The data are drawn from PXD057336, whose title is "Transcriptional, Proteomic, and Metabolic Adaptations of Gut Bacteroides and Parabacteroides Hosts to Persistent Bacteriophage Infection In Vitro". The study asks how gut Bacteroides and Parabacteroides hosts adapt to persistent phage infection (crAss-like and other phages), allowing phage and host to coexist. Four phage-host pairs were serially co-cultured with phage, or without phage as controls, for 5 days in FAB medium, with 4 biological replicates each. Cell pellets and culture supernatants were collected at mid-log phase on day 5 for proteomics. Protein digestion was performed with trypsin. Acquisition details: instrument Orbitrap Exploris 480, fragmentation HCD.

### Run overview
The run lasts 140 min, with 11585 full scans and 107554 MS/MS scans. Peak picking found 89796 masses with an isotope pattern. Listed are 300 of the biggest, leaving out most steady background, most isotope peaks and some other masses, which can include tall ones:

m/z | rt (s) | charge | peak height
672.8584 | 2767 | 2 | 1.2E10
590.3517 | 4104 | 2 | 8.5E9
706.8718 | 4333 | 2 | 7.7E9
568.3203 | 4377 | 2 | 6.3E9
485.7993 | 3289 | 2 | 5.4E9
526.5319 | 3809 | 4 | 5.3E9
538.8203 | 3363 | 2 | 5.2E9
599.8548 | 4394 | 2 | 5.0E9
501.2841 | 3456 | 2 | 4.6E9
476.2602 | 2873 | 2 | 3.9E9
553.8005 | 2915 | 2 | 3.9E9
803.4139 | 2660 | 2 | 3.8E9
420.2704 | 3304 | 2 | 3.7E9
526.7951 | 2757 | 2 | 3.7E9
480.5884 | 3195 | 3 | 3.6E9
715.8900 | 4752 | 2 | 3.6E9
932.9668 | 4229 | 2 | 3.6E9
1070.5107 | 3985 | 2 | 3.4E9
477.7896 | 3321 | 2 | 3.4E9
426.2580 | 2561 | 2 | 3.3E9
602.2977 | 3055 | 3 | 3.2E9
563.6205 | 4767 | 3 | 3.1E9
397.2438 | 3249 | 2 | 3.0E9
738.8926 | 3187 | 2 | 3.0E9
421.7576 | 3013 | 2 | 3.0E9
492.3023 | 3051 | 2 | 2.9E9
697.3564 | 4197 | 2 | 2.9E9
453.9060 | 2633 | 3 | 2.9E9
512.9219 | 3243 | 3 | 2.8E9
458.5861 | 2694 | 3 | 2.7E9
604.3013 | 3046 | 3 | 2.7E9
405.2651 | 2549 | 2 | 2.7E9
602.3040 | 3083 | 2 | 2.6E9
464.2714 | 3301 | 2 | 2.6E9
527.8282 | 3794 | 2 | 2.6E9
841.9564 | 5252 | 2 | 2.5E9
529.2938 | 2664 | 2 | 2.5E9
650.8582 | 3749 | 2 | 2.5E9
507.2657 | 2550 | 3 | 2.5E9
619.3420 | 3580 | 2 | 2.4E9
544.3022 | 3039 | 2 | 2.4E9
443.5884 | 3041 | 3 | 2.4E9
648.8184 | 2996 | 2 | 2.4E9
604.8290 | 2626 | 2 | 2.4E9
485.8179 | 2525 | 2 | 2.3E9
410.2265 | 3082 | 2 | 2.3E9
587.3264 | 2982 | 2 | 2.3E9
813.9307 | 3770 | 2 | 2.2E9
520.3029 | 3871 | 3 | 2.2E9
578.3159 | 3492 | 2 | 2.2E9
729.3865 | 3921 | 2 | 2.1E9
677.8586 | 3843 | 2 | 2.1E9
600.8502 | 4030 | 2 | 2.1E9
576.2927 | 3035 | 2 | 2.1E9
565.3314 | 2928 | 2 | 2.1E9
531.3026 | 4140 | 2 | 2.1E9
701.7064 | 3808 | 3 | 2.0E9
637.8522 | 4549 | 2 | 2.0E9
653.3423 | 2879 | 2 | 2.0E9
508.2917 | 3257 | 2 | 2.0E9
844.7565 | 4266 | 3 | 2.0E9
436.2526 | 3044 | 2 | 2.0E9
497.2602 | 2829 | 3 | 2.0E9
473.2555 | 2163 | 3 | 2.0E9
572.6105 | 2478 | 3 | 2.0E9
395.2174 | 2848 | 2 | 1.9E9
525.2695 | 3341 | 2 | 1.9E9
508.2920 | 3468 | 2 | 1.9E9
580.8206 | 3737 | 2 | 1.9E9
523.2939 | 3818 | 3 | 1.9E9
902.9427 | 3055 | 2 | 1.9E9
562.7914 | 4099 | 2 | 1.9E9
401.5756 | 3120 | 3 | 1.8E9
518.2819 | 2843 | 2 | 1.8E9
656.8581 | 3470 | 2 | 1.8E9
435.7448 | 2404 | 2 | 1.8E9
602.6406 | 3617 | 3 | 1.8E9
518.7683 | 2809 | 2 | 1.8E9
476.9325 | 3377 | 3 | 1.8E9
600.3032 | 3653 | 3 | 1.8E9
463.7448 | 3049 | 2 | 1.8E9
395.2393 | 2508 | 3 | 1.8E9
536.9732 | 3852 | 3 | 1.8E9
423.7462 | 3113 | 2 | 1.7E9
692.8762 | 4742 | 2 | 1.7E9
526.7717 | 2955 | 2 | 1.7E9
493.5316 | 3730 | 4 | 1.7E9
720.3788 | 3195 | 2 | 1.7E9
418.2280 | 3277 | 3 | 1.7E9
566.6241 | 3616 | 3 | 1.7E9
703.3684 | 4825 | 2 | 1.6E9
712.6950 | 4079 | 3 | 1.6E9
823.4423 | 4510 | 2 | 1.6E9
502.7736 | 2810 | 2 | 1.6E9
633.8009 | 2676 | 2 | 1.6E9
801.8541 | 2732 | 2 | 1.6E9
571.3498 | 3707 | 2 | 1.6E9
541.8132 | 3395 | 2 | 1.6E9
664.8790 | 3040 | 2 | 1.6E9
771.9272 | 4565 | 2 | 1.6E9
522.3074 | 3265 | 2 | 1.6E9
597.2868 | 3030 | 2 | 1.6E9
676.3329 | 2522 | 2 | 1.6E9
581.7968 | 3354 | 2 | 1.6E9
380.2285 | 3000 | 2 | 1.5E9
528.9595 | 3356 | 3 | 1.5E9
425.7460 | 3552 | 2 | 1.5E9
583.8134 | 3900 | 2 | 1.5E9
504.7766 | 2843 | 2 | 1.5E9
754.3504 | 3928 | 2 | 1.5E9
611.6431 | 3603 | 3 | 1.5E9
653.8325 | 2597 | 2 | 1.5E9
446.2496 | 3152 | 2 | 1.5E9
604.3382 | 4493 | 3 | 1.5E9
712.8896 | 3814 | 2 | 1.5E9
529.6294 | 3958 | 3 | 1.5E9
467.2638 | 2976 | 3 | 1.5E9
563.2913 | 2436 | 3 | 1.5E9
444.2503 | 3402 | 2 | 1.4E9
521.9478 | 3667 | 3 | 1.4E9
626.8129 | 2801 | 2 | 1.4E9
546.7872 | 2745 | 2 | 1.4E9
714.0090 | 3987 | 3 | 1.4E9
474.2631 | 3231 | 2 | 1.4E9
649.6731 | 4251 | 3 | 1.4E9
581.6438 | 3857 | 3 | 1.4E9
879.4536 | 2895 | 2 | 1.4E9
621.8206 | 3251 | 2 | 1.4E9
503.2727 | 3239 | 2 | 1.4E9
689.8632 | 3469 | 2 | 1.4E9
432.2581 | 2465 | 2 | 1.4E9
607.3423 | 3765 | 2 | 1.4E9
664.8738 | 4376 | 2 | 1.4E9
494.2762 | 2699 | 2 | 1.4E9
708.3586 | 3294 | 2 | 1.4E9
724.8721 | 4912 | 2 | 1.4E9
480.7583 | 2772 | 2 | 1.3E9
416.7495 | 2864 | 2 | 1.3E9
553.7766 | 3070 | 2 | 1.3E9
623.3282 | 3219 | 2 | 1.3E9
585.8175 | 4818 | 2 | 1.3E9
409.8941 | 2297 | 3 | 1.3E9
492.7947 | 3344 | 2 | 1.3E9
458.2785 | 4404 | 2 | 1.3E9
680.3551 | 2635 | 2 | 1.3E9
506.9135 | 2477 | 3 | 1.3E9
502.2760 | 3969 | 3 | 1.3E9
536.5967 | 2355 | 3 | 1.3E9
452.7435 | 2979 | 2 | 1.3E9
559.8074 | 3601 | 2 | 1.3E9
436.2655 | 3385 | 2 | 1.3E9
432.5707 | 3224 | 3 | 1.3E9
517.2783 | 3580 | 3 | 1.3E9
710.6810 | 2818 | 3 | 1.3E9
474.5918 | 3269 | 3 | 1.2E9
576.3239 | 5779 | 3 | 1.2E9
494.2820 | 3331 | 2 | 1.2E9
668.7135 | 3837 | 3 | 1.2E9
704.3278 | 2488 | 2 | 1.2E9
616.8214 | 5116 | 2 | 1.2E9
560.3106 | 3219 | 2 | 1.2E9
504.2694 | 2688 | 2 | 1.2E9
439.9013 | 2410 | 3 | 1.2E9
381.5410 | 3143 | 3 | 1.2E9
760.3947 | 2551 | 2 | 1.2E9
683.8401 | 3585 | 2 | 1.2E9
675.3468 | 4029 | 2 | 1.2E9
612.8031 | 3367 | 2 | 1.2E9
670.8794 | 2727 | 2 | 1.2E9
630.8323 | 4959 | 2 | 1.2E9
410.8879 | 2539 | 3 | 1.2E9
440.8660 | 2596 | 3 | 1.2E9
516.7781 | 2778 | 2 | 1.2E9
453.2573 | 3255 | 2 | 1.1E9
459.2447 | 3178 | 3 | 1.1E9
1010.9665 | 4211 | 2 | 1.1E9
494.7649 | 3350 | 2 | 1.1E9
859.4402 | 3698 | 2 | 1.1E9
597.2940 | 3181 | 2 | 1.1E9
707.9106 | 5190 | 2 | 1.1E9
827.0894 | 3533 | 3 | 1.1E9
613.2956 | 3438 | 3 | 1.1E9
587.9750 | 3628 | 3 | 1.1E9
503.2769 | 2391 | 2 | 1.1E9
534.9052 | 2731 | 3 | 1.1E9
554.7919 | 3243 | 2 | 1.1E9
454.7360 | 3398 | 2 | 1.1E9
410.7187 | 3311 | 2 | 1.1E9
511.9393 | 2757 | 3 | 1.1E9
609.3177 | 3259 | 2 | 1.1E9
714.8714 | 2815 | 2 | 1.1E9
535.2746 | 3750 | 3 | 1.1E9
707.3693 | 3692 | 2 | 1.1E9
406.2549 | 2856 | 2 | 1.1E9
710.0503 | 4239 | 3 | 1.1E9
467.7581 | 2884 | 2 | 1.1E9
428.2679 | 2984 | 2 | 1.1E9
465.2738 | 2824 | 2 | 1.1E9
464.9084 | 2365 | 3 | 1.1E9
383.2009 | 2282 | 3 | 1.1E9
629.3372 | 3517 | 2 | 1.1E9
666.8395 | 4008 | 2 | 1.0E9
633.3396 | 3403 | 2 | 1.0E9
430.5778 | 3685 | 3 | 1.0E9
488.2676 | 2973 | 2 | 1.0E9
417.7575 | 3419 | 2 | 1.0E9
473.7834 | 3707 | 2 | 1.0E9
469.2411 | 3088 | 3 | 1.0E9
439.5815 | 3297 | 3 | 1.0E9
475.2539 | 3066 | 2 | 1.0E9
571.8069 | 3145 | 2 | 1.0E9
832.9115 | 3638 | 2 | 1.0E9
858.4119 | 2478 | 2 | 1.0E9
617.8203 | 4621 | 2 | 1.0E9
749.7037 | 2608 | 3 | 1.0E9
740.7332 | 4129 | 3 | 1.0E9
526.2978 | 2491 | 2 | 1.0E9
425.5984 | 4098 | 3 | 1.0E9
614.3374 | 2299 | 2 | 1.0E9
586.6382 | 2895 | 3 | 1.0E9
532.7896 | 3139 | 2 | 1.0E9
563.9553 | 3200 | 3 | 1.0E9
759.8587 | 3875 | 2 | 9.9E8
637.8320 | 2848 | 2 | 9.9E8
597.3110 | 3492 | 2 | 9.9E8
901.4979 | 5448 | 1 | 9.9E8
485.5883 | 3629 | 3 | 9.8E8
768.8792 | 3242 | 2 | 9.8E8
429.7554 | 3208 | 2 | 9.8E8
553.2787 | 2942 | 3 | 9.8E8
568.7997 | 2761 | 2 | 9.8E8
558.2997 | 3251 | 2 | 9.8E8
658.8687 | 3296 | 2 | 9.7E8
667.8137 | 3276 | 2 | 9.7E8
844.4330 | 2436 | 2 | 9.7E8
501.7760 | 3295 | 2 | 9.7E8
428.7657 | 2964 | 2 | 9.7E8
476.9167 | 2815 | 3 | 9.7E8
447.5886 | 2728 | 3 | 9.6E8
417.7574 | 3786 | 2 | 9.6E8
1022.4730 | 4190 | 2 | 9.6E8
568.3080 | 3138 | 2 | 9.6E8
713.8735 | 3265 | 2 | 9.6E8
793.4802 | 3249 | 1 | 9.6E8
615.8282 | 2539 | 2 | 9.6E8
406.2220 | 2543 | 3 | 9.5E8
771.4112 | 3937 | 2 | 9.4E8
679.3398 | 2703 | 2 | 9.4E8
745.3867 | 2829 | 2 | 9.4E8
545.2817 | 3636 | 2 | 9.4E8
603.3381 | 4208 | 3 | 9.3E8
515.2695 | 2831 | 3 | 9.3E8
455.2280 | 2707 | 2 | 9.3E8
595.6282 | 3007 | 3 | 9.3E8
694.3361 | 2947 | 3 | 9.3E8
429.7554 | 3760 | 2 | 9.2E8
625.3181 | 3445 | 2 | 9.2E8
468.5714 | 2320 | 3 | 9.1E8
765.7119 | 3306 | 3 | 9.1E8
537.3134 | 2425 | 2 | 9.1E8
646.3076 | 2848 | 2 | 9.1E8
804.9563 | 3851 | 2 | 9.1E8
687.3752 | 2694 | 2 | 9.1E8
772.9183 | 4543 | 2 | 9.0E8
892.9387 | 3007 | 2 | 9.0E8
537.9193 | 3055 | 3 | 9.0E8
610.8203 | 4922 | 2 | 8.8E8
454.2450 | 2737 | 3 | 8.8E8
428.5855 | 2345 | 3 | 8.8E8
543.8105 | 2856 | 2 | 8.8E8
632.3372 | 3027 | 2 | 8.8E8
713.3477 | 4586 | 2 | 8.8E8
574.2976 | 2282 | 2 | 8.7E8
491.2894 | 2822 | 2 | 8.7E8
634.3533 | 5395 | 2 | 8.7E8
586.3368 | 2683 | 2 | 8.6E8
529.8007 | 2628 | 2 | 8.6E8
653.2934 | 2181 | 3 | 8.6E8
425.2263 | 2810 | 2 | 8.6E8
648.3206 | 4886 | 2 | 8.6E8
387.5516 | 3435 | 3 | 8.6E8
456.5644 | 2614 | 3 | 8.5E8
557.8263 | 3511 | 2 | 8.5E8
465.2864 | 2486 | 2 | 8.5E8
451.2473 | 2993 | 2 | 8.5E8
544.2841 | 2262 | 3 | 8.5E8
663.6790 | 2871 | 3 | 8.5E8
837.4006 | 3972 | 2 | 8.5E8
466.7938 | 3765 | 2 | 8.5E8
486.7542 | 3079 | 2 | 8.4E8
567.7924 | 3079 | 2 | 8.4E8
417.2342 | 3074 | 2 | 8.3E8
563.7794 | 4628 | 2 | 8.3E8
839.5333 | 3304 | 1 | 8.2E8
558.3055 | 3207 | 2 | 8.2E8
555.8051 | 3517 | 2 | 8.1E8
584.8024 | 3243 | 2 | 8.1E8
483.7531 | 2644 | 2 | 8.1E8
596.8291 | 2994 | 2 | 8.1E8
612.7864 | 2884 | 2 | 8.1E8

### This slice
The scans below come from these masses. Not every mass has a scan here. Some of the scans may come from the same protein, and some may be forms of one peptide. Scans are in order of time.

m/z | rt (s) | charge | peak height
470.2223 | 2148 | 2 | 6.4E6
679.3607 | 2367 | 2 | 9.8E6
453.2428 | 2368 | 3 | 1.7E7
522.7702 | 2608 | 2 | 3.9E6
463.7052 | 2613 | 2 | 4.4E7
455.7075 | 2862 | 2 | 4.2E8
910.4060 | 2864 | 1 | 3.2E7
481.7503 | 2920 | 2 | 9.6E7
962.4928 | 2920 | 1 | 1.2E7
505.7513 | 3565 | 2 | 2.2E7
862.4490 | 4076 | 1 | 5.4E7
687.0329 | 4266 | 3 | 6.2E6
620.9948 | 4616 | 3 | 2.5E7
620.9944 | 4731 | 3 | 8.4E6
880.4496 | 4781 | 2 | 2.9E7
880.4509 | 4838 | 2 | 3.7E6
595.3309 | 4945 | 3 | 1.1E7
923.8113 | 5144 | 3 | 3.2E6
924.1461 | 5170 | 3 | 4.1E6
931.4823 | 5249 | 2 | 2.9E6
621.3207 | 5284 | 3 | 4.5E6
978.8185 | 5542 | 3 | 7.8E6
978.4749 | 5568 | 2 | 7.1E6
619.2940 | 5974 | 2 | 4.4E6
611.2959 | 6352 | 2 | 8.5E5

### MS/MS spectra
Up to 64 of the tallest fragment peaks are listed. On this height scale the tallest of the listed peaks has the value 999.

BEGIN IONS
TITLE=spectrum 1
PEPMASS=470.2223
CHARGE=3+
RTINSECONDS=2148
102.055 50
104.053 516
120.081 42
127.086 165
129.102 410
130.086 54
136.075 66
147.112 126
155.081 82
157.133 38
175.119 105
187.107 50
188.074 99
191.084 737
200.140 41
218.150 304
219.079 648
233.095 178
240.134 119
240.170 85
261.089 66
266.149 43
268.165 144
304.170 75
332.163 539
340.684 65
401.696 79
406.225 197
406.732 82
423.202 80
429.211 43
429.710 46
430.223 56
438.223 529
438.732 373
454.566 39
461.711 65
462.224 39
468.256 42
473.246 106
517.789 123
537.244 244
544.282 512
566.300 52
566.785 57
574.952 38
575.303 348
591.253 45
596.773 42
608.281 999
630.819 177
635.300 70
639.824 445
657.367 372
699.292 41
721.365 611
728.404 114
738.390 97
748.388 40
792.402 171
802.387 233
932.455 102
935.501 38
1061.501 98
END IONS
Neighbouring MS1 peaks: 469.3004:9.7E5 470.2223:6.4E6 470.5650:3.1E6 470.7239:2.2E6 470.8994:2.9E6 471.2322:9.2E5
Proposed peptide: unidentified

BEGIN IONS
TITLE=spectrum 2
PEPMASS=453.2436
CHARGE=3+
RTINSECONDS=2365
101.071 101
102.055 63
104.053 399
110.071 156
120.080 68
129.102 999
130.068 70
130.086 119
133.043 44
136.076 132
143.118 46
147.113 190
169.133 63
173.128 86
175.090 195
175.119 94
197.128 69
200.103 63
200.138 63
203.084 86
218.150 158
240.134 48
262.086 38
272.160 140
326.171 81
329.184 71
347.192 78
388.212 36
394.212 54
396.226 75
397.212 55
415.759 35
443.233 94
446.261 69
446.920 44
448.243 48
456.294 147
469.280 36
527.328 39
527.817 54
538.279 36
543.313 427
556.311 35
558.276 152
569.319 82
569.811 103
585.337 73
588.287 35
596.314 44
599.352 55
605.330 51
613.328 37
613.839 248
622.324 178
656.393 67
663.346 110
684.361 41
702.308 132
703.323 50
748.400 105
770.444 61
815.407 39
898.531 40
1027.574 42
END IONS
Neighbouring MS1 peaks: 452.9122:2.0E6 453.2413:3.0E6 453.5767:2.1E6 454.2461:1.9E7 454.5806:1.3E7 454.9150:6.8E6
Proposed peptide: MAQEKNLPVEAK [0.99]
From: Glutamate decarboxylase (DWZ32_05280, A0AB37MGE9, Bacteroides intestinalis)
Interpreted peaks:
101.071 Q immonium
102.055 E immonium
104.053 M immonium
129.102 y1-H2O
130.086 y1-NH3
147.113 y1
175.090 a2
200.138 y2-H2O
203.084 b2
218.150 y2
272.160 y5++
326.171 PVE internal
329.184 y3-H2O
347.192 y3
446.261 y4
543.313 y5
569.319 y10-H2O++
569.811 y10-NH3++
605.330 y11-NH3++
613.839 y11++
656.393 y6
770.444 y7
815.407 b7
898.531 y8
1027.574 y9

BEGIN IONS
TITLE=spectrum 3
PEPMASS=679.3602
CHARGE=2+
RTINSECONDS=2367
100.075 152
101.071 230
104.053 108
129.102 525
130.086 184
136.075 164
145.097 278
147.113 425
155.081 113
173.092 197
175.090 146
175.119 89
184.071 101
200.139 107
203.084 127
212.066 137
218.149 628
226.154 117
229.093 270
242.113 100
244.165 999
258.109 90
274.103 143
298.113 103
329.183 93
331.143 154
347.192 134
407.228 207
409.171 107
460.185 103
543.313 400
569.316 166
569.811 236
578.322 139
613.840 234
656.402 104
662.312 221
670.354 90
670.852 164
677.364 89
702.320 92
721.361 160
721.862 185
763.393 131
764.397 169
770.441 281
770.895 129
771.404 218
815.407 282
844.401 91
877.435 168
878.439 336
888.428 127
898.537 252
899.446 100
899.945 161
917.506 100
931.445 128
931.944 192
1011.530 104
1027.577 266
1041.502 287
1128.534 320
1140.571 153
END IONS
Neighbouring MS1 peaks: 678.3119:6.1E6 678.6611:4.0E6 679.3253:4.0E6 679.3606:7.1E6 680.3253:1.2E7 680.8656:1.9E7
Same neutral mass as scan 2, at another charge and at about the same time. Shared peaks include scan 2's y2, y3, y5, y6, y7, y8, y9 and y11++.
Proposed peptide: MAQEKNLPVEAK [0.99]
From: Glutamate decarboxylase (DWZ32_05280, A0AB37MGE9, Bacteroides intestinalis)
Interpreted peaks:
101.071 Q immonium
104.053 M immonium
129.102 y1-H2O
130.086 y1-NH3
147.113 y1
175.090 a2
200.139 y2-H2O
203.084 b2
218.149 y2
258.109 QE internal
329.183 y3-H2O
331.143 b3
347.192 y3
460.185 b4
543.313 y5
569.316 y10-H2O++
569.811 y10-NH3++
578.322 y10++
613.840 y11++
656.402 y6
670.354 parent-H2O++
670.852 parent-NH3++
702.320 b6
770.441 y7
815.407 b7
898.537 y8
1011.530 b9
1027.577 y9
1140.571 b10

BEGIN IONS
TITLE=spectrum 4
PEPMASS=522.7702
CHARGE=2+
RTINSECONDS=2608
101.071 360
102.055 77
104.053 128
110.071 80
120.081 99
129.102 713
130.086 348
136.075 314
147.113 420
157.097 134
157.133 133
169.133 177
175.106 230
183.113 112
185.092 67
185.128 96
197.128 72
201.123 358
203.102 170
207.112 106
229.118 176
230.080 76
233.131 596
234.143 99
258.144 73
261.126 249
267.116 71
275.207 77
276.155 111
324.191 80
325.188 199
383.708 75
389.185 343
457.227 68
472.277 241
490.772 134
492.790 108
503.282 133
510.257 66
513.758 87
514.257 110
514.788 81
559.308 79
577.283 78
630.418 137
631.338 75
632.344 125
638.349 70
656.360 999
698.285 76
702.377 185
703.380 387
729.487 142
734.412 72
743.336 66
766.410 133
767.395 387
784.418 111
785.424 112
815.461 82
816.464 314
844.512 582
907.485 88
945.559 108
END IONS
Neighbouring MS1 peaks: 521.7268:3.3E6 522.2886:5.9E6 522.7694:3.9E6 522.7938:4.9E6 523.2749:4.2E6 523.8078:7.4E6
Proposed peptide: M[Oxidation]LQPSPVEK [0.99]
From: Glutamate decarboxylase (DWZ32_05280, A0AB37MGE9, Bacteroides intestinalis)
Interpreted peaks:
101.071 Q immonium
102.055 E immonium
104.053 M immonium
129.102 y1-H2O
130.086 y1-NH3
147.113 y1
197.128 b2-CH4SO
233.131 a2
258.144 y2-H2O
261.126 b2
276.155 y2
325.188 b3-CH4SO
383.708 y7-H2O++
389.185 b3
472.277 y4
490.772 parent-CH4SO++
510.257 PSPVE internal
514.257 parent-NH3++
559.308 y5
638.349 y6-H2O
656.360 y6
766.410 y7-H2O
767.395 y7-NH3
784.418 y7
785.424 y7 isotope

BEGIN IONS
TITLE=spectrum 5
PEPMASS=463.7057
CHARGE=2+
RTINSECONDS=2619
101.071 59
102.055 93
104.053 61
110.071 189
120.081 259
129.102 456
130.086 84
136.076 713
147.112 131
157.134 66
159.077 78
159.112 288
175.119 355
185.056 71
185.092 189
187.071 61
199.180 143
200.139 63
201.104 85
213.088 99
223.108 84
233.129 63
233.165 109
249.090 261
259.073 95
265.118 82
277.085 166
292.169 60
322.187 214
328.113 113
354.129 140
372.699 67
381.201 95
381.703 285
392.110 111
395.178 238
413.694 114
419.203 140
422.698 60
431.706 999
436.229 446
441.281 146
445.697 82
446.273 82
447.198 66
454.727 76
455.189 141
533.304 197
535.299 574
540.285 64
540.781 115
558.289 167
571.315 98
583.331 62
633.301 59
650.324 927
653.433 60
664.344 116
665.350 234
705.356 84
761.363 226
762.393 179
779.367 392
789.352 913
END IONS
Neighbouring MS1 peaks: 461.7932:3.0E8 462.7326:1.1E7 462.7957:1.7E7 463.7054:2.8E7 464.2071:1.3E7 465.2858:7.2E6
Proposed peptide: M[Oxidation]EDVNFR [0.99]
From: Glutamate decarboxylase (DWZ32_05280, A0AB37MGE9, Bacteroides intestinalis)
Interpreted peaks:
102.055 E immonium
104.053 M immonium
120.081 F immonium
175.119 y1
213.088 b2-CH4SO
249.090 a2
259.073 b2-H2O
277.085 b2
322.187 y2
328.113 b3-CH4SO
392.110 b3
419.203 y3-NH3
431.706 parent-CH4SO++
436.229 y3
455.189 parent-NH3++
535.299 y4
633.301 y5-NH3
650.324 y5
761.363 y6-H2O
779.367 y6

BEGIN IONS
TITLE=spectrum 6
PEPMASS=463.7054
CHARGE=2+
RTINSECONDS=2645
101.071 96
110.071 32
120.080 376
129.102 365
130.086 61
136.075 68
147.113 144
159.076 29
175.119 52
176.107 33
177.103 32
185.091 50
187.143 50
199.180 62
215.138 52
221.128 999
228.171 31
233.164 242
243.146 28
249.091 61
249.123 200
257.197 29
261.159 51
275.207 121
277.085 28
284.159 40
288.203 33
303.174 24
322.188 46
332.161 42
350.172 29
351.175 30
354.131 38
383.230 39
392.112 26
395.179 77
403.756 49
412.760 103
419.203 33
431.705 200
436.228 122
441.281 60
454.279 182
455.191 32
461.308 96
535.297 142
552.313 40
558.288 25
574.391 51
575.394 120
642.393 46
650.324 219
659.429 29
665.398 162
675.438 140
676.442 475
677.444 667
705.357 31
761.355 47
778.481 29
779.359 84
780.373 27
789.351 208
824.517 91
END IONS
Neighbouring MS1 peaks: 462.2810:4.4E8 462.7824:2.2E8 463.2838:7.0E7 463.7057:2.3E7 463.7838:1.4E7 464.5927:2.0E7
The same precursor as scan 5 and at about the same time. The peaks in common include scan 5's b2, b3, y1, y2, y3, y4, y5 and y6.
Proposed peptide: M[Oxidation]EDVNFR [0.99]
From: Glutamate decarboxylase (DWZ32_05280, A0AB37MGE9, Bacteroides intestinalis)
Interpreted peaks:
120.080 F immonium
175.119 y1
249.091 a2
277.085 b2
322.188 y2
392.112 b3
419.203 y3-NH3
431.705 parent-CH4SO++
436.228 y3
455.191 parent-NH3++
535.297 y4
650.324 y5
761.355 y6-H2O
779.359 y6

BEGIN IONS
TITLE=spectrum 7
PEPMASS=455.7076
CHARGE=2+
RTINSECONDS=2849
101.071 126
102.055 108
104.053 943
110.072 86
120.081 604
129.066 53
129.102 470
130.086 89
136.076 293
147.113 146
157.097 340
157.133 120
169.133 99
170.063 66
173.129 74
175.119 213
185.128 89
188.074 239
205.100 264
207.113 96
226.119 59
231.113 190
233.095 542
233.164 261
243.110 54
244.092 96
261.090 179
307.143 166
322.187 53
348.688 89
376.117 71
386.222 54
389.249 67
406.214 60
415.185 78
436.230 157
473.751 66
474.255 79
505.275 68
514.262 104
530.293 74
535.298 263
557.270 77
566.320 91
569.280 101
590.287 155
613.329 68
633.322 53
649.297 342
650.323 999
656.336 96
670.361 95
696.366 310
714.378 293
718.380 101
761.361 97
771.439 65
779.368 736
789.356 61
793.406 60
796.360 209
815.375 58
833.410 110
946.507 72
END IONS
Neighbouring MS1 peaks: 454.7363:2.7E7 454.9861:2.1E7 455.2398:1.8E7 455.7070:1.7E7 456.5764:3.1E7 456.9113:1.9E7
Relative to scan 6, this peptide measures about 16.00 Da lighter. Recurring here: that scan's y1, y2, y3, y4, y5 and y6. Moved by the same mass: that scan's b2 to 261.090, b3 to 376.117.
Proposed peptide: MEDVNFR [0.99]
From: Glutamate decarboxylase (DWZ32_05280, A0AB37MGE9, Bacteroides intestinalis)
Interpreted peaks:
102.055 E immonium
104.053 M immonium
120.081 F immonium
175.119 y1
233.095 a2
261.090 b2
322.187 y2
376.117 b3
436.230 y3
535.298 y4
650.323 y5
761.361 y6-H2O
779.368 y6

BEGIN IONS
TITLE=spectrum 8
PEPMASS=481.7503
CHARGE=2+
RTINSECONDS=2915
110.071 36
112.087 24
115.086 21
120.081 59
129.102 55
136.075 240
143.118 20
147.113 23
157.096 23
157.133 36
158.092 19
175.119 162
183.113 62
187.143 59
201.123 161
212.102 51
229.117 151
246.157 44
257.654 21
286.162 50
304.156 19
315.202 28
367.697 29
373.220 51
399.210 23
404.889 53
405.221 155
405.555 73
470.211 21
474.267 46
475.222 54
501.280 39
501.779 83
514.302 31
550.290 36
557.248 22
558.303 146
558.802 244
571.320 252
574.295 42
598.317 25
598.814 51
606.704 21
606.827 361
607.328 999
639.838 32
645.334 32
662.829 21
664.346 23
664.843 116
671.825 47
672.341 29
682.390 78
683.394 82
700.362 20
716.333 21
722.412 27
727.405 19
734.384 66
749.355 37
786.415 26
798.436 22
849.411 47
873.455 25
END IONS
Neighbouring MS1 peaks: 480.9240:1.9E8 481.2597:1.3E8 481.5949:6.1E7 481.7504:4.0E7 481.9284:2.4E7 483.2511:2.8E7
Proposed peptide: LDYPTPTR [0.99]
From: Glutamate decarboxylase (DWZ32_05280, A0AB37MGE9, Bacteroides intestinalis)
Interpreted peaks:
112.087 R-NH3 immonium
136.075 Y immonium
158.092 y1-NH3
175.119 y1
201.123 a2
229.117 b2
286.162 y5++
367.697 y6++
373.220 y3
474.267 y4
571.320 y5
734.384 y6
849.411 y7

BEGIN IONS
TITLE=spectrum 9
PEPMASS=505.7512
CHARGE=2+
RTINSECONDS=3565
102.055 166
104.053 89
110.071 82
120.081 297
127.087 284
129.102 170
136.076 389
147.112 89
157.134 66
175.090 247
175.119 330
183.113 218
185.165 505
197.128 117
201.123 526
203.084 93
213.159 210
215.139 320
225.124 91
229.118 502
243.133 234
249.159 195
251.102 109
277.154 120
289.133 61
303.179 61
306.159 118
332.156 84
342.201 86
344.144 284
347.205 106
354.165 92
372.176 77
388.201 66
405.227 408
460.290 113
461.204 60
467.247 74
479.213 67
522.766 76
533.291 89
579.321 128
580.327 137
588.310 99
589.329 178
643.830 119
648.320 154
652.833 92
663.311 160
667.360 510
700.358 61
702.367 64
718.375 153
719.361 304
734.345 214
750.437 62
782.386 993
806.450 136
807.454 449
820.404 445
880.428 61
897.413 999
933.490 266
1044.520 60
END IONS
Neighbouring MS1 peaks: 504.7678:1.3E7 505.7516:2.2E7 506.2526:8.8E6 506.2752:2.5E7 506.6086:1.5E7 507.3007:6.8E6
Proposed peptide: LDDYVVMR [0.99]
From: Glutamate decarboxylase (DWZ32_05280, A0AB37MGE9, Bacteroides intestinalis)
Interpreted peaks:
104.053 M immonium
136.076 Y immonium
175.119 y1
201.123 a2
229.118 b2
289.133 y2-NH3
306.159 y2
344.144 b3
388.201 y3-NH3
405.227 y3
667.360 y5
782.386 y6
897.413 y7
Looks chimeric with: IVELELTADEKEK, 3+, precursor 506.27. Ions: y1 147.112, b2 213.159, b3 342.201, y4 533.291, y5 648.320, y6 719.361, y7 820.404, y8 933.490

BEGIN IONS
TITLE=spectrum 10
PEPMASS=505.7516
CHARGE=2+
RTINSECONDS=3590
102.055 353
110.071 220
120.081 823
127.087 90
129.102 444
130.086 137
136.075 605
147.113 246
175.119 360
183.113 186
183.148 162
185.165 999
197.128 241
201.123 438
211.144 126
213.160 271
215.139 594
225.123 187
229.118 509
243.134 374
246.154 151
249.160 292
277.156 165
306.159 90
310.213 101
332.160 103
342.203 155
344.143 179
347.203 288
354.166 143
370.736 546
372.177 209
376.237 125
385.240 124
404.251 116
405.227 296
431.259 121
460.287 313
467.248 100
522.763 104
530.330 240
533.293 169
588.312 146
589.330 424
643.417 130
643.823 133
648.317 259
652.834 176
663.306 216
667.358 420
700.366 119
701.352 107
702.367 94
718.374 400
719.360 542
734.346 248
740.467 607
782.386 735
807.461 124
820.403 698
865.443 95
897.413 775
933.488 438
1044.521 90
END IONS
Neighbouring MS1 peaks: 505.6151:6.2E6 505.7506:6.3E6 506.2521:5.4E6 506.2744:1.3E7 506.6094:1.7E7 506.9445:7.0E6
Same precursor as scan 9 and at about the same time. Shared peaks include that scan's b2, b3, y1, y2, y3, y5, y6 and y7.
Proposed peptide: LDDYVVMR [0.99]
From: Glutamate decarboxylase (DWZ32_05280, A0AB37MGE9, Bacteroides intestinalis)
Interpreted peaks:
136.075 Y immonium
175.119 y1
201.123 a2
229.118 b2
306.159 y2
344.143 b3
405.227 y3
667.358 y5
782.386 y6
897.413 y7
Looks chimeric with: IVELELTADEKEK, 3+, precursor 506.27. Ions: y1 147.113, b2 213.160, b3 342.203, y3 404.251, y4 533.293, y5 648.317, y6 719.360, y7 820.403, y8 933.488

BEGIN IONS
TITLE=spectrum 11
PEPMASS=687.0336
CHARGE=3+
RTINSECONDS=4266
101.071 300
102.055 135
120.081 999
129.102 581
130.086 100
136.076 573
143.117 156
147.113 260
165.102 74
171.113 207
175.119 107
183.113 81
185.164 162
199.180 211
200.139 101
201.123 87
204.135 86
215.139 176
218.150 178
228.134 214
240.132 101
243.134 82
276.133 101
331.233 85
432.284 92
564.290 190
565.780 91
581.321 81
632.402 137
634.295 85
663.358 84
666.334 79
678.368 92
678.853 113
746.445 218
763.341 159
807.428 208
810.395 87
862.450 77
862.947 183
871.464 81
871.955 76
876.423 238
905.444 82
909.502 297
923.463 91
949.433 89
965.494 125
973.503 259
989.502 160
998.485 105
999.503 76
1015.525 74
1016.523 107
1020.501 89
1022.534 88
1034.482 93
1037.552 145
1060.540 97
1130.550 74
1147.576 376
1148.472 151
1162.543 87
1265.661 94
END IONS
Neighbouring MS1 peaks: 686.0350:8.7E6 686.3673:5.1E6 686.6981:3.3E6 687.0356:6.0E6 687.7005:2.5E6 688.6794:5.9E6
Proposed peptide: LGFQGYKEVQYNSLTIAK [0.99]
From: Glutamate decarboxylase (DWZ32_05280, A0AB37MGE9, Bacteroides intestinalis)
Interpreted peaks:
101.071 Q immonium
102.055 E immonium
120.081 F immonium
129.102 y1-H2O
130.086 y1-NH3
136.076 Y immonium
143.117 a2
147.113 y1
171.113 b2
200.139 y2-H2O
201.123 y2-NH3
215.139 LT internal
218.150 y2
276.133 FQ internal
331.233 y3
432.284 y4
632.402 y6
666.334 b6
746.445 y7
807.428 y14++
862.450 y15-H2O++
862.947 y15-NH3++
871.464 y15++
905.444 b8-H2O
909.502 y8
923.463 b8
973.503 y17++
1022.534 b9
1037.552 y9
1265.661 y11
Looks chimeric with: VQSALLEAMQER, 2+, precursor 687.86. Ions: y1 175.119, b2 228.134, y5 634.295, y6 763.341, y7 876.423, y8 989.502, y9 1060.540, y10 1147.576

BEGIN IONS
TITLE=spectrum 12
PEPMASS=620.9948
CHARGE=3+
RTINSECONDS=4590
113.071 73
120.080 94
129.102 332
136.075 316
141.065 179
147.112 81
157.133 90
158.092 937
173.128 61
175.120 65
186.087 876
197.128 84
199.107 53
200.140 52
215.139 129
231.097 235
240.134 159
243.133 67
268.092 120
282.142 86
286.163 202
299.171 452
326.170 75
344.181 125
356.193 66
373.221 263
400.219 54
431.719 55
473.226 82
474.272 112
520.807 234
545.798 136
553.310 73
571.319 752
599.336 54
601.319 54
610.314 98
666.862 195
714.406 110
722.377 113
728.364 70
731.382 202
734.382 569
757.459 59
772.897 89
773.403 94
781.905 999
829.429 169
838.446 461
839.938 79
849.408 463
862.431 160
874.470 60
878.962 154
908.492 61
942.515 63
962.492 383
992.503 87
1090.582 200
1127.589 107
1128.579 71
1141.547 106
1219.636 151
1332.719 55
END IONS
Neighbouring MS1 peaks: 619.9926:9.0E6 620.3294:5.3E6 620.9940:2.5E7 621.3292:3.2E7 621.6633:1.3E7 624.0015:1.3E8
Compared with scan 8, this peptide measures about 898.48 Da heavier. The peaks in common include that scan's y1, y3, y4, y5, y5++, y6 and y7. Shifted by that mass: scan 8's b2 to 1127.589 (b10 here).
Proposed peptide: NAITELEKLDYPTPTR [0.99]
From: Glutamate decarboxylase (DWZ32_05280, A0AB37MGE9, Bacteroides intestinalis)
Interpreted peaks:
136.075 Y immonium
158.092 a2
175.120 y1
186.087 b2
197.128 IT-H2O internal
199.107 PT internal
215.139 IT internal
231.097 TE internal
243.133 EL internal
282.142 b3-NH3
286.163 y5++
299.171 b3
326.170 ITE-H2O internal
344.181 ITE internal
356.193 y3-NH3
373.221 y3
400.219 b4
473.226 TELE internal
474.272 y4
545.798 y9++
553.310 y5-H2O
571.319 y5
601.319 y10-H2O++
610.314 y10++
666.862 y11++
722.377 y12-H2O++
731.382 y12++
734.382 y6
772.897 y13-H2O++
773.403 y13-H2O++ isotope
781.905 y13++
838.446 y14++
849.408 y7
962.492 y8
1090.582 y9
1127.589 b10
1219.636 y10
1332.719 y11

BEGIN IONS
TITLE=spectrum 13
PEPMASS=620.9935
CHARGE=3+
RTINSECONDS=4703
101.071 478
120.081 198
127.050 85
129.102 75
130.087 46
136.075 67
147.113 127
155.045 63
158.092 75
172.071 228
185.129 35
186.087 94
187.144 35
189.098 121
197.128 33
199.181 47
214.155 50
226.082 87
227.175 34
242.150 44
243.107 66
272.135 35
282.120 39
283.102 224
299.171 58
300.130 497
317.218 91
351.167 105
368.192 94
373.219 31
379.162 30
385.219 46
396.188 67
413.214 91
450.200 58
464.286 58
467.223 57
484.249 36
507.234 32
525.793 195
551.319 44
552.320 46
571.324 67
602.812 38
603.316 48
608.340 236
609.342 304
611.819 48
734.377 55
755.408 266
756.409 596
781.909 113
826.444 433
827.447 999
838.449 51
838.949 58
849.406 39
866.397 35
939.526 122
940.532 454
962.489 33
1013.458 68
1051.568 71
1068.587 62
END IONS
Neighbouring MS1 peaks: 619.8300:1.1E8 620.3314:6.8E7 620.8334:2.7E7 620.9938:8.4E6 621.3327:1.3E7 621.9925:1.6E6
Same precursor as scan 12, but 2 min later. Shared peaks include that scan's b3, y3, y5, y6, y7, y8, y13++ and y14++.
Proposed peptide: NAITELEKLDYPTPTR [0.90]
From: Glutamate decarboxylase (DWZ32_05280, A0AB37MGE9, Bacteroides intestinalis)
Interpreted peaks:
136.075 Y immonium
158.092 a2
186.087 b2
299.171 b3
373.219 y3
571.324 y5
734.377 y6
781.909 y13++
838.449 y14++
838.949 y14++ isotope
849.406 y7
962.489 y8
Looks chimeric with: GNQLAFGSFGIK, 2+, precursor 619.83. Ions: y1 147.113, b2 172.071, b3 300.130, y3 317.218, b4 413.214, y4 464.286, b5 484.249, y5 551.319, y6 608.340, y7 755.408, y8 826.444, y9 939.526

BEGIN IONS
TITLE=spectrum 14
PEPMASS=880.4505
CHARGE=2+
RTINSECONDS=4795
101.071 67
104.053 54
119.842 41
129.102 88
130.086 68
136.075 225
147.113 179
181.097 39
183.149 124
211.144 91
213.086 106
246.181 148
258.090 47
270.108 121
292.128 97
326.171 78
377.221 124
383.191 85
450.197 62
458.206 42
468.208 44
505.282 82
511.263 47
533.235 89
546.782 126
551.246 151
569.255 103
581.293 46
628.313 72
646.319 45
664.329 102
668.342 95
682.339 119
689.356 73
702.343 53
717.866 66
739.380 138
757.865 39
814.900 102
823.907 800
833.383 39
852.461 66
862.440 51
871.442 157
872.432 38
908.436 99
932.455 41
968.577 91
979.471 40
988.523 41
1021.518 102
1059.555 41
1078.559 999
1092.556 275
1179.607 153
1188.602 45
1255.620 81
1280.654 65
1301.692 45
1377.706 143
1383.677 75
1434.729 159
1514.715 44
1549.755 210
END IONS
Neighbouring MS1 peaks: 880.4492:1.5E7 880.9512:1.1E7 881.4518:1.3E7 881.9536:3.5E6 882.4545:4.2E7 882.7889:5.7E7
Proposed peptide: IPDGPTTPEIAYQMVK [0.99]
From: Glutamate decarboxylase (DWZ32_05280, A0AB37MGE9, Bacteroides intestinalis)
Interpreted peaks:
101.071 Q immonium
104.053 M immonium
129.102 y1-H2O
130.086 y1-NH3
136.075 Y immonium
147.113 y1
183.149 a2
211.144 b2
213.086 PD internal
246.181 y2
270.108 PDG internal
292.128 YQ internal
326.171 b3
377.221 y3
383.191 b4
468.208 PDGPT internal
505.282 y4
569.255 PDGPTT internal
581.293 b6
664.329 b7-H2O
668.342 y5
682.339 b7
689.356 y12++
702.343 PEIAYQ internal
717.866 y13++
739.380 y6
814.900 y15-H2O++
823.907 y15++
852.461 y7
871.442 parent-H2O++
908.436 b9
1021.518 b10
1078.559 y9
1092.556 b11
1179.607 y10
1255.620 b12
1280.654 y11
1377.706 y12
1383.677 b13
1434.729 y13
1514.715 b14
1549.755 y14

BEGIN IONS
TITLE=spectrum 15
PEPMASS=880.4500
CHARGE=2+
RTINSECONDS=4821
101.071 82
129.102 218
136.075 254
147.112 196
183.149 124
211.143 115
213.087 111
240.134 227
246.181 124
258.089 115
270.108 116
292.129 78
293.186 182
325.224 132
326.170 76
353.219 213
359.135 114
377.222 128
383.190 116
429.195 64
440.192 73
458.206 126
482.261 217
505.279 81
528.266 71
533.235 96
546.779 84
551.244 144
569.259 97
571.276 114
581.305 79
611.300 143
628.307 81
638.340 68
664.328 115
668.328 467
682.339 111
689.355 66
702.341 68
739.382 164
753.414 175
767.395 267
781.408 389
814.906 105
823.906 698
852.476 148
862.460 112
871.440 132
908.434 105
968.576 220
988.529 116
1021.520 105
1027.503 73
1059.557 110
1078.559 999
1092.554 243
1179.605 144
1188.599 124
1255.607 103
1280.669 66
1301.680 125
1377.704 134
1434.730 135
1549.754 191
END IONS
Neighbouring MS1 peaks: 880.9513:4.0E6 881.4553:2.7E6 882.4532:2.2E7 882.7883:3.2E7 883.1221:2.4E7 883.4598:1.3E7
The same precursor as scan 14 and at about the same time. Recurring here: that scan's y6, y9, y10, y12, y12++, y13, y14 and y15++.
Proposed peptide: IPDGPTTPEIAYQMVK [0.99]
From: Glutamate decarboxylase (DWZ32_05280, A0AB37MGE9, Bacteroides intestinalis)
Interpreted peaks:
101.071 Q immonium
129.102 y1-H2O
136.075 Y immonium
147.112 y1
183.149 a2
211.143 b2
213.087 PD internal
246.181 y2
270.108 PDG internal
292.129 YQ internal
326.170 b3
377.222 y3
383.190 b4
429.195 TTPE internal
505.279 y4
569.259 PDGPTT internal
664.328 b7-H2O
682.339 b7
689.355 y12++
702.341 PEIAYQ internal
739.382 y6
814.906 y15-H2O++
823.906 y15++
871.440 parent-H2O++
908.434 b9
1021.520 b10
1078.559 y9
1092.554 b11
1179.605 y10
1255.607 b12
1377.704 y12
1434.730 y13
1549.754 y14

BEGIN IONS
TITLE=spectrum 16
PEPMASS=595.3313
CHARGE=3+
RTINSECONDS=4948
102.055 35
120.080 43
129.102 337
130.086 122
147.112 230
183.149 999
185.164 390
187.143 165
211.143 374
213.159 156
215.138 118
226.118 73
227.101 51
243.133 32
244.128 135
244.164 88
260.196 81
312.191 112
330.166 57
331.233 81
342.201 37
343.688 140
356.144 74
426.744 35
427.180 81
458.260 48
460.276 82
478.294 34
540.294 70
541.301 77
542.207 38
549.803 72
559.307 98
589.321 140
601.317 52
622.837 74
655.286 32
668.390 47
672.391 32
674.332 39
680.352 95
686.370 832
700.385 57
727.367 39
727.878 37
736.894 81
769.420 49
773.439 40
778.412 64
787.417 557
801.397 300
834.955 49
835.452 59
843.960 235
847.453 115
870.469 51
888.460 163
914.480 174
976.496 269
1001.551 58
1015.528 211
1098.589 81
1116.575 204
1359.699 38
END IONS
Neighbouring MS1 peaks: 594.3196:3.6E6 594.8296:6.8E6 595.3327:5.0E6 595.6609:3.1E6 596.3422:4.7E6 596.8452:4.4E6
Proposed peptide: PLTLDKTTLDPEEALK [0.99]
From: Glutamate decarboxylase (DWZ32_05280, A0AB37MGE9, Bacteroides intestinalis)
Interpreted peaks:
102.055 E immonium
129.102 y1-H2O
130.086 y1-NH3
147.112 y1
183.149 a2
187.143 LT-CO internal
211.143 b2
215.138 LT internal
227.101 PE internal
244.128 DK internal
260.196 y2
312.191 b3
330.166 TLD internal
331.233 y3
343.688 y6++
356.144 PEE internal
426.744 b8-H2O++
427.180 PEEA internal
458.260 TLDK internal
460.276 y4
549.803 b10++
589.321 y5
622.837 y11++
668.390 b6
680.352 y12++
686.370 y6
727.367 b13++
736.894 y13++
778.412 y14-H2O++
787.417 y14++
801.397 y7
834.955 y15-H2O++
835.452 y15-NH3++
843.960 y15++
914.480 y8
1015.528 y9
1116.575 y10
1359.699 y12

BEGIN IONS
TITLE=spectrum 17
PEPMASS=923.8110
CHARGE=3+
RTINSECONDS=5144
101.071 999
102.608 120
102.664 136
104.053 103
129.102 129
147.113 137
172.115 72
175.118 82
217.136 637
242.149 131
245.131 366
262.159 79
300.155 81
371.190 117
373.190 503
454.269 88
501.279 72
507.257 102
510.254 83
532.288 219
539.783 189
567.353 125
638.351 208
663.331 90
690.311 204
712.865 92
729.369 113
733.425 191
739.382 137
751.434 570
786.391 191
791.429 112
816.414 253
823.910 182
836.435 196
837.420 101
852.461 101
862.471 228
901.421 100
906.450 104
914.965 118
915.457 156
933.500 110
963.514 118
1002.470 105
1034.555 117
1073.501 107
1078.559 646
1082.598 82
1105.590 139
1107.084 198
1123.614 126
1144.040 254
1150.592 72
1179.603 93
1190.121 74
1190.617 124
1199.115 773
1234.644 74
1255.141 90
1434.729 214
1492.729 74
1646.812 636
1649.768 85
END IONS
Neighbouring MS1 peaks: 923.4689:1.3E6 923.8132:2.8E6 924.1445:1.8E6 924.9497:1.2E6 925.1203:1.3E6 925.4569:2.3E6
Against scan 14, this peptide measures about 1009.52 Da heavier. Shared peaks include scan 14's y1, y6, y7, y9, y10, y13 and y15++.
Proposed peptide: MLQPSPVEKIPDGPTTPEIAYQMVK [0.90]
From: Glutamate decarboxylase (DWZ32_05280, A0AB37MGE9, Bacteroides intestinalis)
Interpreted peaks:
101.071 Q immonium
104.053 M immonium
129.102 y1-H2O
147.113 y1
217.136 a2
242.149 LQ internal
245.131 b2
300.155 PTT internal
373.190 b3
510.254 PSPVE internal
539.783 y9++
567.353 PVEKI internal
638.351 PSPVEK internal
739.382 y6
823.910 y15++
852.461 y7
1078.559 y9
1107.084 y20++
1123.614 b10
1150.592 y21++
1179.603 y10
1190.121 y22-H2O++
1190.617 y22-NH3++
1199.115 y22++
1434.729 y13
1646.812 y15

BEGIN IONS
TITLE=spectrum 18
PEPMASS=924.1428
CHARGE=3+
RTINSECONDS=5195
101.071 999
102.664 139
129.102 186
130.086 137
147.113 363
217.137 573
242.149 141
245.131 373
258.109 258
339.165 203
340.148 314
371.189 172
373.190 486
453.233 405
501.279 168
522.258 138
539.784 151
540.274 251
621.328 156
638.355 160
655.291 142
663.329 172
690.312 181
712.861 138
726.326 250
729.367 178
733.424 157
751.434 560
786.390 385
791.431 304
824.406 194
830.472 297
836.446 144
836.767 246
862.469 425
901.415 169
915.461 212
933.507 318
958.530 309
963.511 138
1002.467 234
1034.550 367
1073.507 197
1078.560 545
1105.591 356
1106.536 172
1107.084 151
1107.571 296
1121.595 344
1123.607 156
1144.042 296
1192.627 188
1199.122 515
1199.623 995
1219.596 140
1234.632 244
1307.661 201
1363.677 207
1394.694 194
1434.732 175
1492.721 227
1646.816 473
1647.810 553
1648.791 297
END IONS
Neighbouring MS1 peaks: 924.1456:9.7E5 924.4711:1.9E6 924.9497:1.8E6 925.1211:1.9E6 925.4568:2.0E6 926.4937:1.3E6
Proposed peptide: MLQPSPVEKIPDGPTTPEIAYQMVK at M+1 [0.90]
From: Glutamate decarboxylase (DWZ32_05280, A0AB37MGE9, Bacteroides intestinalis)
Interpreted peaks:
101.071 Q immonium
129.102 y1-H2O
130.086 y1-NH3
147.113 y1
217.137 a2
245.131 b2
373.190 b3
539.784 y9++
638.355 PSPVEK internal
1078.560 y9
1107.084 y20++
1123.607 b10
1199.122 y22++
1199.623 y22++ isotope
1434.732 y13
1646.816 y15
1647.810 y15 isotope

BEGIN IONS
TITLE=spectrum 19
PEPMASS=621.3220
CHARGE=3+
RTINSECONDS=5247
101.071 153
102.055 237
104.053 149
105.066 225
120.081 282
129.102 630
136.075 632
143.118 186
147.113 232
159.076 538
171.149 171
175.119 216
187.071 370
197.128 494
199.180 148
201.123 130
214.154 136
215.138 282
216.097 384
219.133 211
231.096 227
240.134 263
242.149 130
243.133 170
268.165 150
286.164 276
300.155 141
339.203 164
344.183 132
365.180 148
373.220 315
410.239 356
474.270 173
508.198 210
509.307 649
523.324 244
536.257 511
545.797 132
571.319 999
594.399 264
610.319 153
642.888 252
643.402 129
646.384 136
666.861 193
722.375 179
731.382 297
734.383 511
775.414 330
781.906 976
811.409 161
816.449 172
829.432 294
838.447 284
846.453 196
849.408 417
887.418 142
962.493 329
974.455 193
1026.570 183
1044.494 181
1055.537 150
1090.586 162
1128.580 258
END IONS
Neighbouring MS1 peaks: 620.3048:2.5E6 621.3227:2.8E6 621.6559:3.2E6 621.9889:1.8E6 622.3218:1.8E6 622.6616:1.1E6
Against scan 12, this peptide measures about 0.98 Da heavier. Shared peaks include scan 12's y8, y9, y9++, y10++, y11++, y12++, y13++ and y14++. Shifted by that mass: that scan's b2 to 187.071, b3 to 300.155, b10 to 1128.580.
Proposed peptide: N[Deamidated]AITELEKLDYPTPTR [0.95]
From: Glutamate decarboxylase (DWZ32_05280, A0AB37MGE9, Bacteroides intestinalis)
Interpreted peaks:
102.055 E immonium
136.075 Y immonium
159.076 a2
175.119 y1
187.071 b2
197.128 IT-H2O internal
215.138 IT internal
231.096 TE internal
243.133 EL internal
286.164 y5++
300.155 b3
344.183 ITE internal
373.220 y3
474.270 y4
545.797 y9++
571.319 y5
610.319 y10++
666.861 y11++
722.375 y12-H2O++
731.382 y12++
734.383 y6
781.906 y13++
838.447 y14++
849.408 y7
962.493 y8
1090.586 y9
1128.580 b10

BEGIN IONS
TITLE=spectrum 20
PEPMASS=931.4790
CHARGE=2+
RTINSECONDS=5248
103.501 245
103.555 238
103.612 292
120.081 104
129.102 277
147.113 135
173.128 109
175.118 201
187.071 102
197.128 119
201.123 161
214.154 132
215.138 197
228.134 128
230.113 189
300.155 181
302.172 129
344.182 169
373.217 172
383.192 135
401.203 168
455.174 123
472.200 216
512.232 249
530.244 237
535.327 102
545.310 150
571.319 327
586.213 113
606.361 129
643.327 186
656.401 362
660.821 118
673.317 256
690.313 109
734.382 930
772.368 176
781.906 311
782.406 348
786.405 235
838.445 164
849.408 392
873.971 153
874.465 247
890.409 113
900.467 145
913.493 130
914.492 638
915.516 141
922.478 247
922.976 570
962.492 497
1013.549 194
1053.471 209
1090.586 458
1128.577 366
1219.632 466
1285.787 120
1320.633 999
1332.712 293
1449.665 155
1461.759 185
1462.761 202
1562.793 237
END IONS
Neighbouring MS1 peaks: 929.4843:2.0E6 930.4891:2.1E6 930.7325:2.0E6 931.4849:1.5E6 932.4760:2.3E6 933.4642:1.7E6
Same neutral mass as scan 19, in a different charge state and at about the same time. Shared peaks include scan 19's y3, y5, y6, y7, y8, y9, y13++ and y14++.
Proposed peptide: N[Deamidated]AITELEKLDYPTPTR [0.99]
From: Glutamate decarboxylase (DWZ32_05280, A0AB37MGE9, Bacteroides intestinalis)
Interpreted peaks:
175.118 y1
187.071 b2
197.128 IT-H2O internal
215.138 IT internal
300.155 b3
344.182 ITE internal
373.217 y3
383.192 b4-H2O
401.203 b4
512.232 b5-H2O
530.244 b5
571.319 y5
643.327 b6
734.382 y6
772.368 b7
781.906 y13++
782.406 y13++ isotope
838.445 y14++
849.408 y7
873.971 y15++
874.465 y15++ isotope
900.467 b8
922.478 parent-H2O++
962.492 y8
1013.549 b9
1090.586 y9
1128.577 b10
1219.632 y10
1332.712 y11
1461.759 y12
1462.761 y12 isotope
1562.793 y13

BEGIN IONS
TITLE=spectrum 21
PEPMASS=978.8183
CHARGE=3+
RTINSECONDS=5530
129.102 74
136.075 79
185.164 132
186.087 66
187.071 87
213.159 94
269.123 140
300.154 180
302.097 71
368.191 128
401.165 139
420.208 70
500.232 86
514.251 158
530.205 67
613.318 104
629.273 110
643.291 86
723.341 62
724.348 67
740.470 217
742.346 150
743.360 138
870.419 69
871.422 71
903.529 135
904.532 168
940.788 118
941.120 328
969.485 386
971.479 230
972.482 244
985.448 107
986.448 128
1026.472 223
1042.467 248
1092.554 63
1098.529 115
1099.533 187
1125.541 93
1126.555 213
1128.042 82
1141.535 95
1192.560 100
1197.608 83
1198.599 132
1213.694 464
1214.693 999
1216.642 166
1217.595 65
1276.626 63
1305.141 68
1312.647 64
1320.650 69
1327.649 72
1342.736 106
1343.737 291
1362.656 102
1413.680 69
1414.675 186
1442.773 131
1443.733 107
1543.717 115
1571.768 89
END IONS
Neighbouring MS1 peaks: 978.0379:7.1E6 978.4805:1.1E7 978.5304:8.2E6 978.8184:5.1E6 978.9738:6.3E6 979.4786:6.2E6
Proposed peptide: IPDGPTTPEIAYQMVKDETFAQTQPR at M+1 [0.55]
From: Glutamate decarboxylase (DWZ32_05280, A0AB37MGE9, Bacteroides intestinalis), if the peptide is right
Interpreted peaks:
136.075 Y immonium
940.788 y25+++
941.120 y25+++ isotope
972.482 parent-H2O+++
1092.554 b11
1126.555 y19++
1192.560 y10
1320.650 y11

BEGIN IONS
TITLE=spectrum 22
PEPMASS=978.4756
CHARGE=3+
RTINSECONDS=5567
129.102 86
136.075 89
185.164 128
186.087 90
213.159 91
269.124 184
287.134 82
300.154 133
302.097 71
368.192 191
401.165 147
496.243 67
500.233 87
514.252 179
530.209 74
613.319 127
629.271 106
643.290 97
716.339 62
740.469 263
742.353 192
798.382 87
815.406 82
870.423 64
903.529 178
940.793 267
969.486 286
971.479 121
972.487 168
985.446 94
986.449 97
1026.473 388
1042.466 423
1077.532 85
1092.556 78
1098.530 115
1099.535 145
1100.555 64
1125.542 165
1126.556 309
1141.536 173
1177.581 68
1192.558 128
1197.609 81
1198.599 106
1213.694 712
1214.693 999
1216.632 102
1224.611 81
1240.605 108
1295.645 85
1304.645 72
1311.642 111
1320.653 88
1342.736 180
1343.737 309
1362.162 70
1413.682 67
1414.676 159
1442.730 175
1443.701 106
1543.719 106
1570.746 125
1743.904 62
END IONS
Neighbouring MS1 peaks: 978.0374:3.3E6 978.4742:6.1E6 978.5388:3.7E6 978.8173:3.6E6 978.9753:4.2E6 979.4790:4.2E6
Relative to scan 14, this peptide measures about 1173.52 Da heavier. The peaks in common include scan 14's b11. Shifted by that mass, divided by the ion's charge: scan 14's y1 to 1320.653 (y11 here), y13++ to 1304.645 (y23++ here).
Proposed peptide: IPDGPTTPEIAYQMVKDETFAQTQPR [0.90]
From: Glutamate decarboxylase (DWZ32_05280, A0AB37MGE9, Bacteroides intestinalis)
Interpreted peaks:
136.075 Y immonium
940.793 y25+++
972.487 parent-H2O+++
1077.532 y9
1092.556 b11
1126.556 y19++
1192.558 y10
1295.645 y23-H2O++
1304.645 y23++
1320.653 y11
1362.162 y24++
Looks chimeric with: NATVQMAVVPM[Oxidation]LC[Carbamidomethyl]GSSFK, 2+, precursor 978.47. Ions: b2 186.087, b3 287.134, b7 716.339, y7 798.382, b8 815.406, y9 1042.466, y10 1141.536, y11 1240.605, y12 1311.642, y14 1570.746

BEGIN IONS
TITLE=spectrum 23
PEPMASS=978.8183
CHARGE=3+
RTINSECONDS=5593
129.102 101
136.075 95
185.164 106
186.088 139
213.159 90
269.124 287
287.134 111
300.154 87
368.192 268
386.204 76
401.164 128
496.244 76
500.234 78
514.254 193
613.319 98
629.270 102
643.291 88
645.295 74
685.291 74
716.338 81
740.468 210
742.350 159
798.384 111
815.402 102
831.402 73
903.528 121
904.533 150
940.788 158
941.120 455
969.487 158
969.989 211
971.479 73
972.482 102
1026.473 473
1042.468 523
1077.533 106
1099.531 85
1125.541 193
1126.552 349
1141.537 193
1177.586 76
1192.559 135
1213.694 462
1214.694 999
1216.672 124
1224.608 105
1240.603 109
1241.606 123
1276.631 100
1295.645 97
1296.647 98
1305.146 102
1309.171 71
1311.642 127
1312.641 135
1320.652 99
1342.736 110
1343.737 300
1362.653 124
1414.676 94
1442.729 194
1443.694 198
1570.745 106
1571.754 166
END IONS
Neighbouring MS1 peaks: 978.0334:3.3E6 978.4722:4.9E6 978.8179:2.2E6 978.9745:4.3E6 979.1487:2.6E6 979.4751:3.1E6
Proposed peptide: IPDGPTTPEIAYQMVKDETFAQTQPR at M+1 [0.60]
From: Glutamate decarboxylase (DWZ32_05280, A0AB37MGE9, Bacteroides intestinalis), if the peptide is right
Interpreted peaks:
136.075 Y immonium
831.402 y14-NH3++
940.788 y25+++
941.120 y25+++ isotope
972.482 parent-H2O+++
1077.533 y9
1126.552 y19++
1192.559 y10
1295.645 y23-H2O++
1320.652 y11

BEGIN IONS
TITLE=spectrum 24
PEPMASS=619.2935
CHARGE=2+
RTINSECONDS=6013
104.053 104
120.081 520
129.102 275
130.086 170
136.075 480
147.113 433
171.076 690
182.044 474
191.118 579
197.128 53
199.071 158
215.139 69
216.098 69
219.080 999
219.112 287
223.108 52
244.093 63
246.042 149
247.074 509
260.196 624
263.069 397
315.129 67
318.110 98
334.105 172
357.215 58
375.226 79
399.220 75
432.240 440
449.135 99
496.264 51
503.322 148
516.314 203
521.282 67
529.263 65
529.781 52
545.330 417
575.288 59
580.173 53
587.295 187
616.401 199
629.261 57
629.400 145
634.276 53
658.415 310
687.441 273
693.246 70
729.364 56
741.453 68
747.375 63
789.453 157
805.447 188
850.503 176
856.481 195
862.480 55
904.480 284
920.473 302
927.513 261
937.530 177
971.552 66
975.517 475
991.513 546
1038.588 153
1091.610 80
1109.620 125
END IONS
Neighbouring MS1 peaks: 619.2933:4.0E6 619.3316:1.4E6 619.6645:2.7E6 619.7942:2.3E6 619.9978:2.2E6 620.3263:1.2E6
Proposed peptide: DM[Oxidation]ADMLLGDIK [0.98]
From: Glutamate decarboxylase (DWZ32_05280, A0AB37MGE9, Bacteroides intestinalis)
Interpreted peaks:
104.053 M immonium
129.102 y1-H2O
130.086 y1-NH3
147.113 y1
199.071 b2-CH4SO
260.196 y2
263.069 b2
318.110 ADM internal
334.105 b3
357.215 y3-H2O
375.226 y3
432.240 y4
449.135 b4
545.330 y5
580.173 b5
587.295 parent-CH4SO++
629.261 b6-CH4SO
658.415 y6
789.453 y7
904.480 y8
975.517 y9
Looks chimeric with: AFAGADTLATSYALATAIK, 3+, precursor 619.33. Ions: b2 219.112, y5 503.322, y6 616.401, y7 687.441, y8 850.503, y9 937.530, y10 1038.588, y11 1109.620

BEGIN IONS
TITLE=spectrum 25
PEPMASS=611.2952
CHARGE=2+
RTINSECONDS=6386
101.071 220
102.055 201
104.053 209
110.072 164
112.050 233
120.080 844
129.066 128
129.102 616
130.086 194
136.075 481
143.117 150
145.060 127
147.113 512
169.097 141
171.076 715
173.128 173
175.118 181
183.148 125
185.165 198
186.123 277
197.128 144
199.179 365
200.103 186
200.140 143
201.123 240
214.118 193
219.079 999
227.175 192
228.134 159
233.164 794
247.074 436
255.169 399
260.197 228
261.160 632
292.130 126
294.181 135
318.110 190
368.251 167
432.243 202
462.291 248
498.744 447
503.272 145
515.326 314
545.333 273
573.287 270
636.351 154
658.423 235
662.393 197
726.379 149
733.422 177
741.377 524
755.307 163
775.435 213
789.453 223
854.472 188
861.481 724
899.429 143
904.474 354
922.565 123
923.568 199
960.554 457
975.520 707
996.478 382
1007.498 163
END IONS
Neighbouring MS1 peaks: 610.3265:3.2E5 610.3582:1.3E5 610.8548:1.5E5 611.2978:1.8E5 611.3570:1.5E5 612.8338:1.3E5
Relative to scan 24, this peptide measures about 16.00 Da lighter. Shared peaks include scan 24's y1, y2, y4, y5, y6, y7, y8 and y9. Moved by the same mass: that scan's b2 to 247.074, b3 to 318.110.
Proposed peptide: DMADMLLGDIK [0.99]
From: Glutamate decarboxylase (DWZ32_05280, A0AB37MGE9, Bacteroides intestinalis)
Interpreted peaks:
104.053 M immonium
129.102 y1-H2O
130.086 y1-NH3
147.113 y1
219.079 a2
247.074 b2
260.197 y2
318.110 b3
432.243 y4
545.333 y5
658.423 y6
789.453 y7
904.474 y8
975.520 y9

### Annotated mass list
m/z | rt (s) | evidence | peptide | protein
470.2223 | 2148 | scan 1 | no label | -
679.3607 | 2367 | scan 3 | MAQEKNLPVEAK | Glutamate decarboxylase (A0AB37MGE9)
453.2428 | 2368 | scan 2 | MAQEKNLPVEAK | Glutamate decarboxylase (A0AB37MGE9)
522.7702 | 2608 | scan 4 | M[Oxidation]LQPSPVEK | Glutamate decarboxylase (A0AB37MGE9)
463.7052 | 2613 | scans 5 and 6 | M[Oxidation]EDVNFR | Glutamate decarboxylase (A0AB37MGE9)
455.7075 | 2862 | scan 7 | MEDVNFR | Glutamate decarboxylase (A0AB37MGE9)
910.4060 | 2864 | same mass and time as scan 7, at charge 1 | MEDVNFR | Glutamate decarboxylase (A0AB37MGE9)
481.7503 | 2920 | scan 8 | LDYPTPTR | Glutamate decarboxylase (A0AB37MGE9)
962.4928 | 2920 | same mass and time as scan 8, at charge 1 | LDYPTPTR | Glutamate decarboxylase (A0AB37MGE9)
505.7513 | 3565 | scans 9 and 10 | LDDYVVMR | Glutamate decarboxylase (A0AB37MGE9)
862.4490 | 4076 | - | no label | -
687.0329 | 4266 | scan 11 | LGFQGYKEVQYNSLTIAK | Glutamate decarboxylase (A0AB37MGE9)
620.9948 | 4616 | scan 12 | NAITELEKLDYPTPTR | Glutamate decarboxylase (A0AB37MGE9)
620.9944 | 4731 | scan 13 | NAITELEKLDYPTPTR | Glutamate decarboxylase (A0AB37MGE9)
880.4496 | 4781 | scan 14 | IPDGPTTPEIAYQMVK | Glutamate decarboxylase (A0AB37MGE9)
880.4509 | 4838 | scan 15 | IPDGPTTPEIAYQMVK | Glutamate decarboxylase (A0AB37MGE9)
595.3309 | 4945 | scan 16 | PLTLDKTTLDPEEALK | Glutamate decarboxylase (A0AB37MGE9)
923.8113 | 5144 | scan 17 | MLQPSPVEKIPDGPTTPEIAYQMVK | Glutamate decarboxylase (A0AB37MGE9)
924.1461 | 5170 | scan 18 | MLQPSPVEKIPDGPTTPEIAYQMVK at M+1 | Glutamate decarboxylase (A0AB37MGE9)
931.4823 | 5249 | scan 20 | N[Deamidated]AITELEKLDYPTPTR | Glutamate decarboxylase (A0AB37MGE9)
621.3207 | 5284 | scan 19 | N[Deamidated]AITELEKLDYPTPTR | Glutamate decarboxylase (A0AB37MGE9)
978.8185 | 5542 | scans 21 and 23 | IPDGPTTPEIAYQMVKDETFAQTQPR at M+1 (uncertain) | Glutamate decarboxylase (A0AB37MGE9), if the peptide is right
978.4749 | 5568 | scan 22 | IPDGPTTPEIAYQMVKDETFAQTQPR | Glutamate decarboxylase (A0AB37MGE9)
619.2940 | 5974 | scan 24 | DM[Oxidation]ADMLLGDIK | Glutamate decarboxylase (A0AB37MGE9)
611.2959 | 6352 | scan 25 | DMADMLLGDIK | Glutamate decarboxylase (A0AB37MGE9)

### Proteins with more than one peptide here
- Scans 2, 3, 4, 5, 6, 7, 8, 9, 10, 11, 12, 13, 14, 15, 16, 17, 18, 19, 20, 22, 24 and 25: 12 peptides of Glutamate decarboxylase (DWZ32_05280, A0AB37MGE9, Bacteroides intestinalis). These scans cover residues 1-7, 21-55, 179-194, 332-349, 412-419 and 429-467 of its 480 residues. Scans 21 and 23 may belong here too.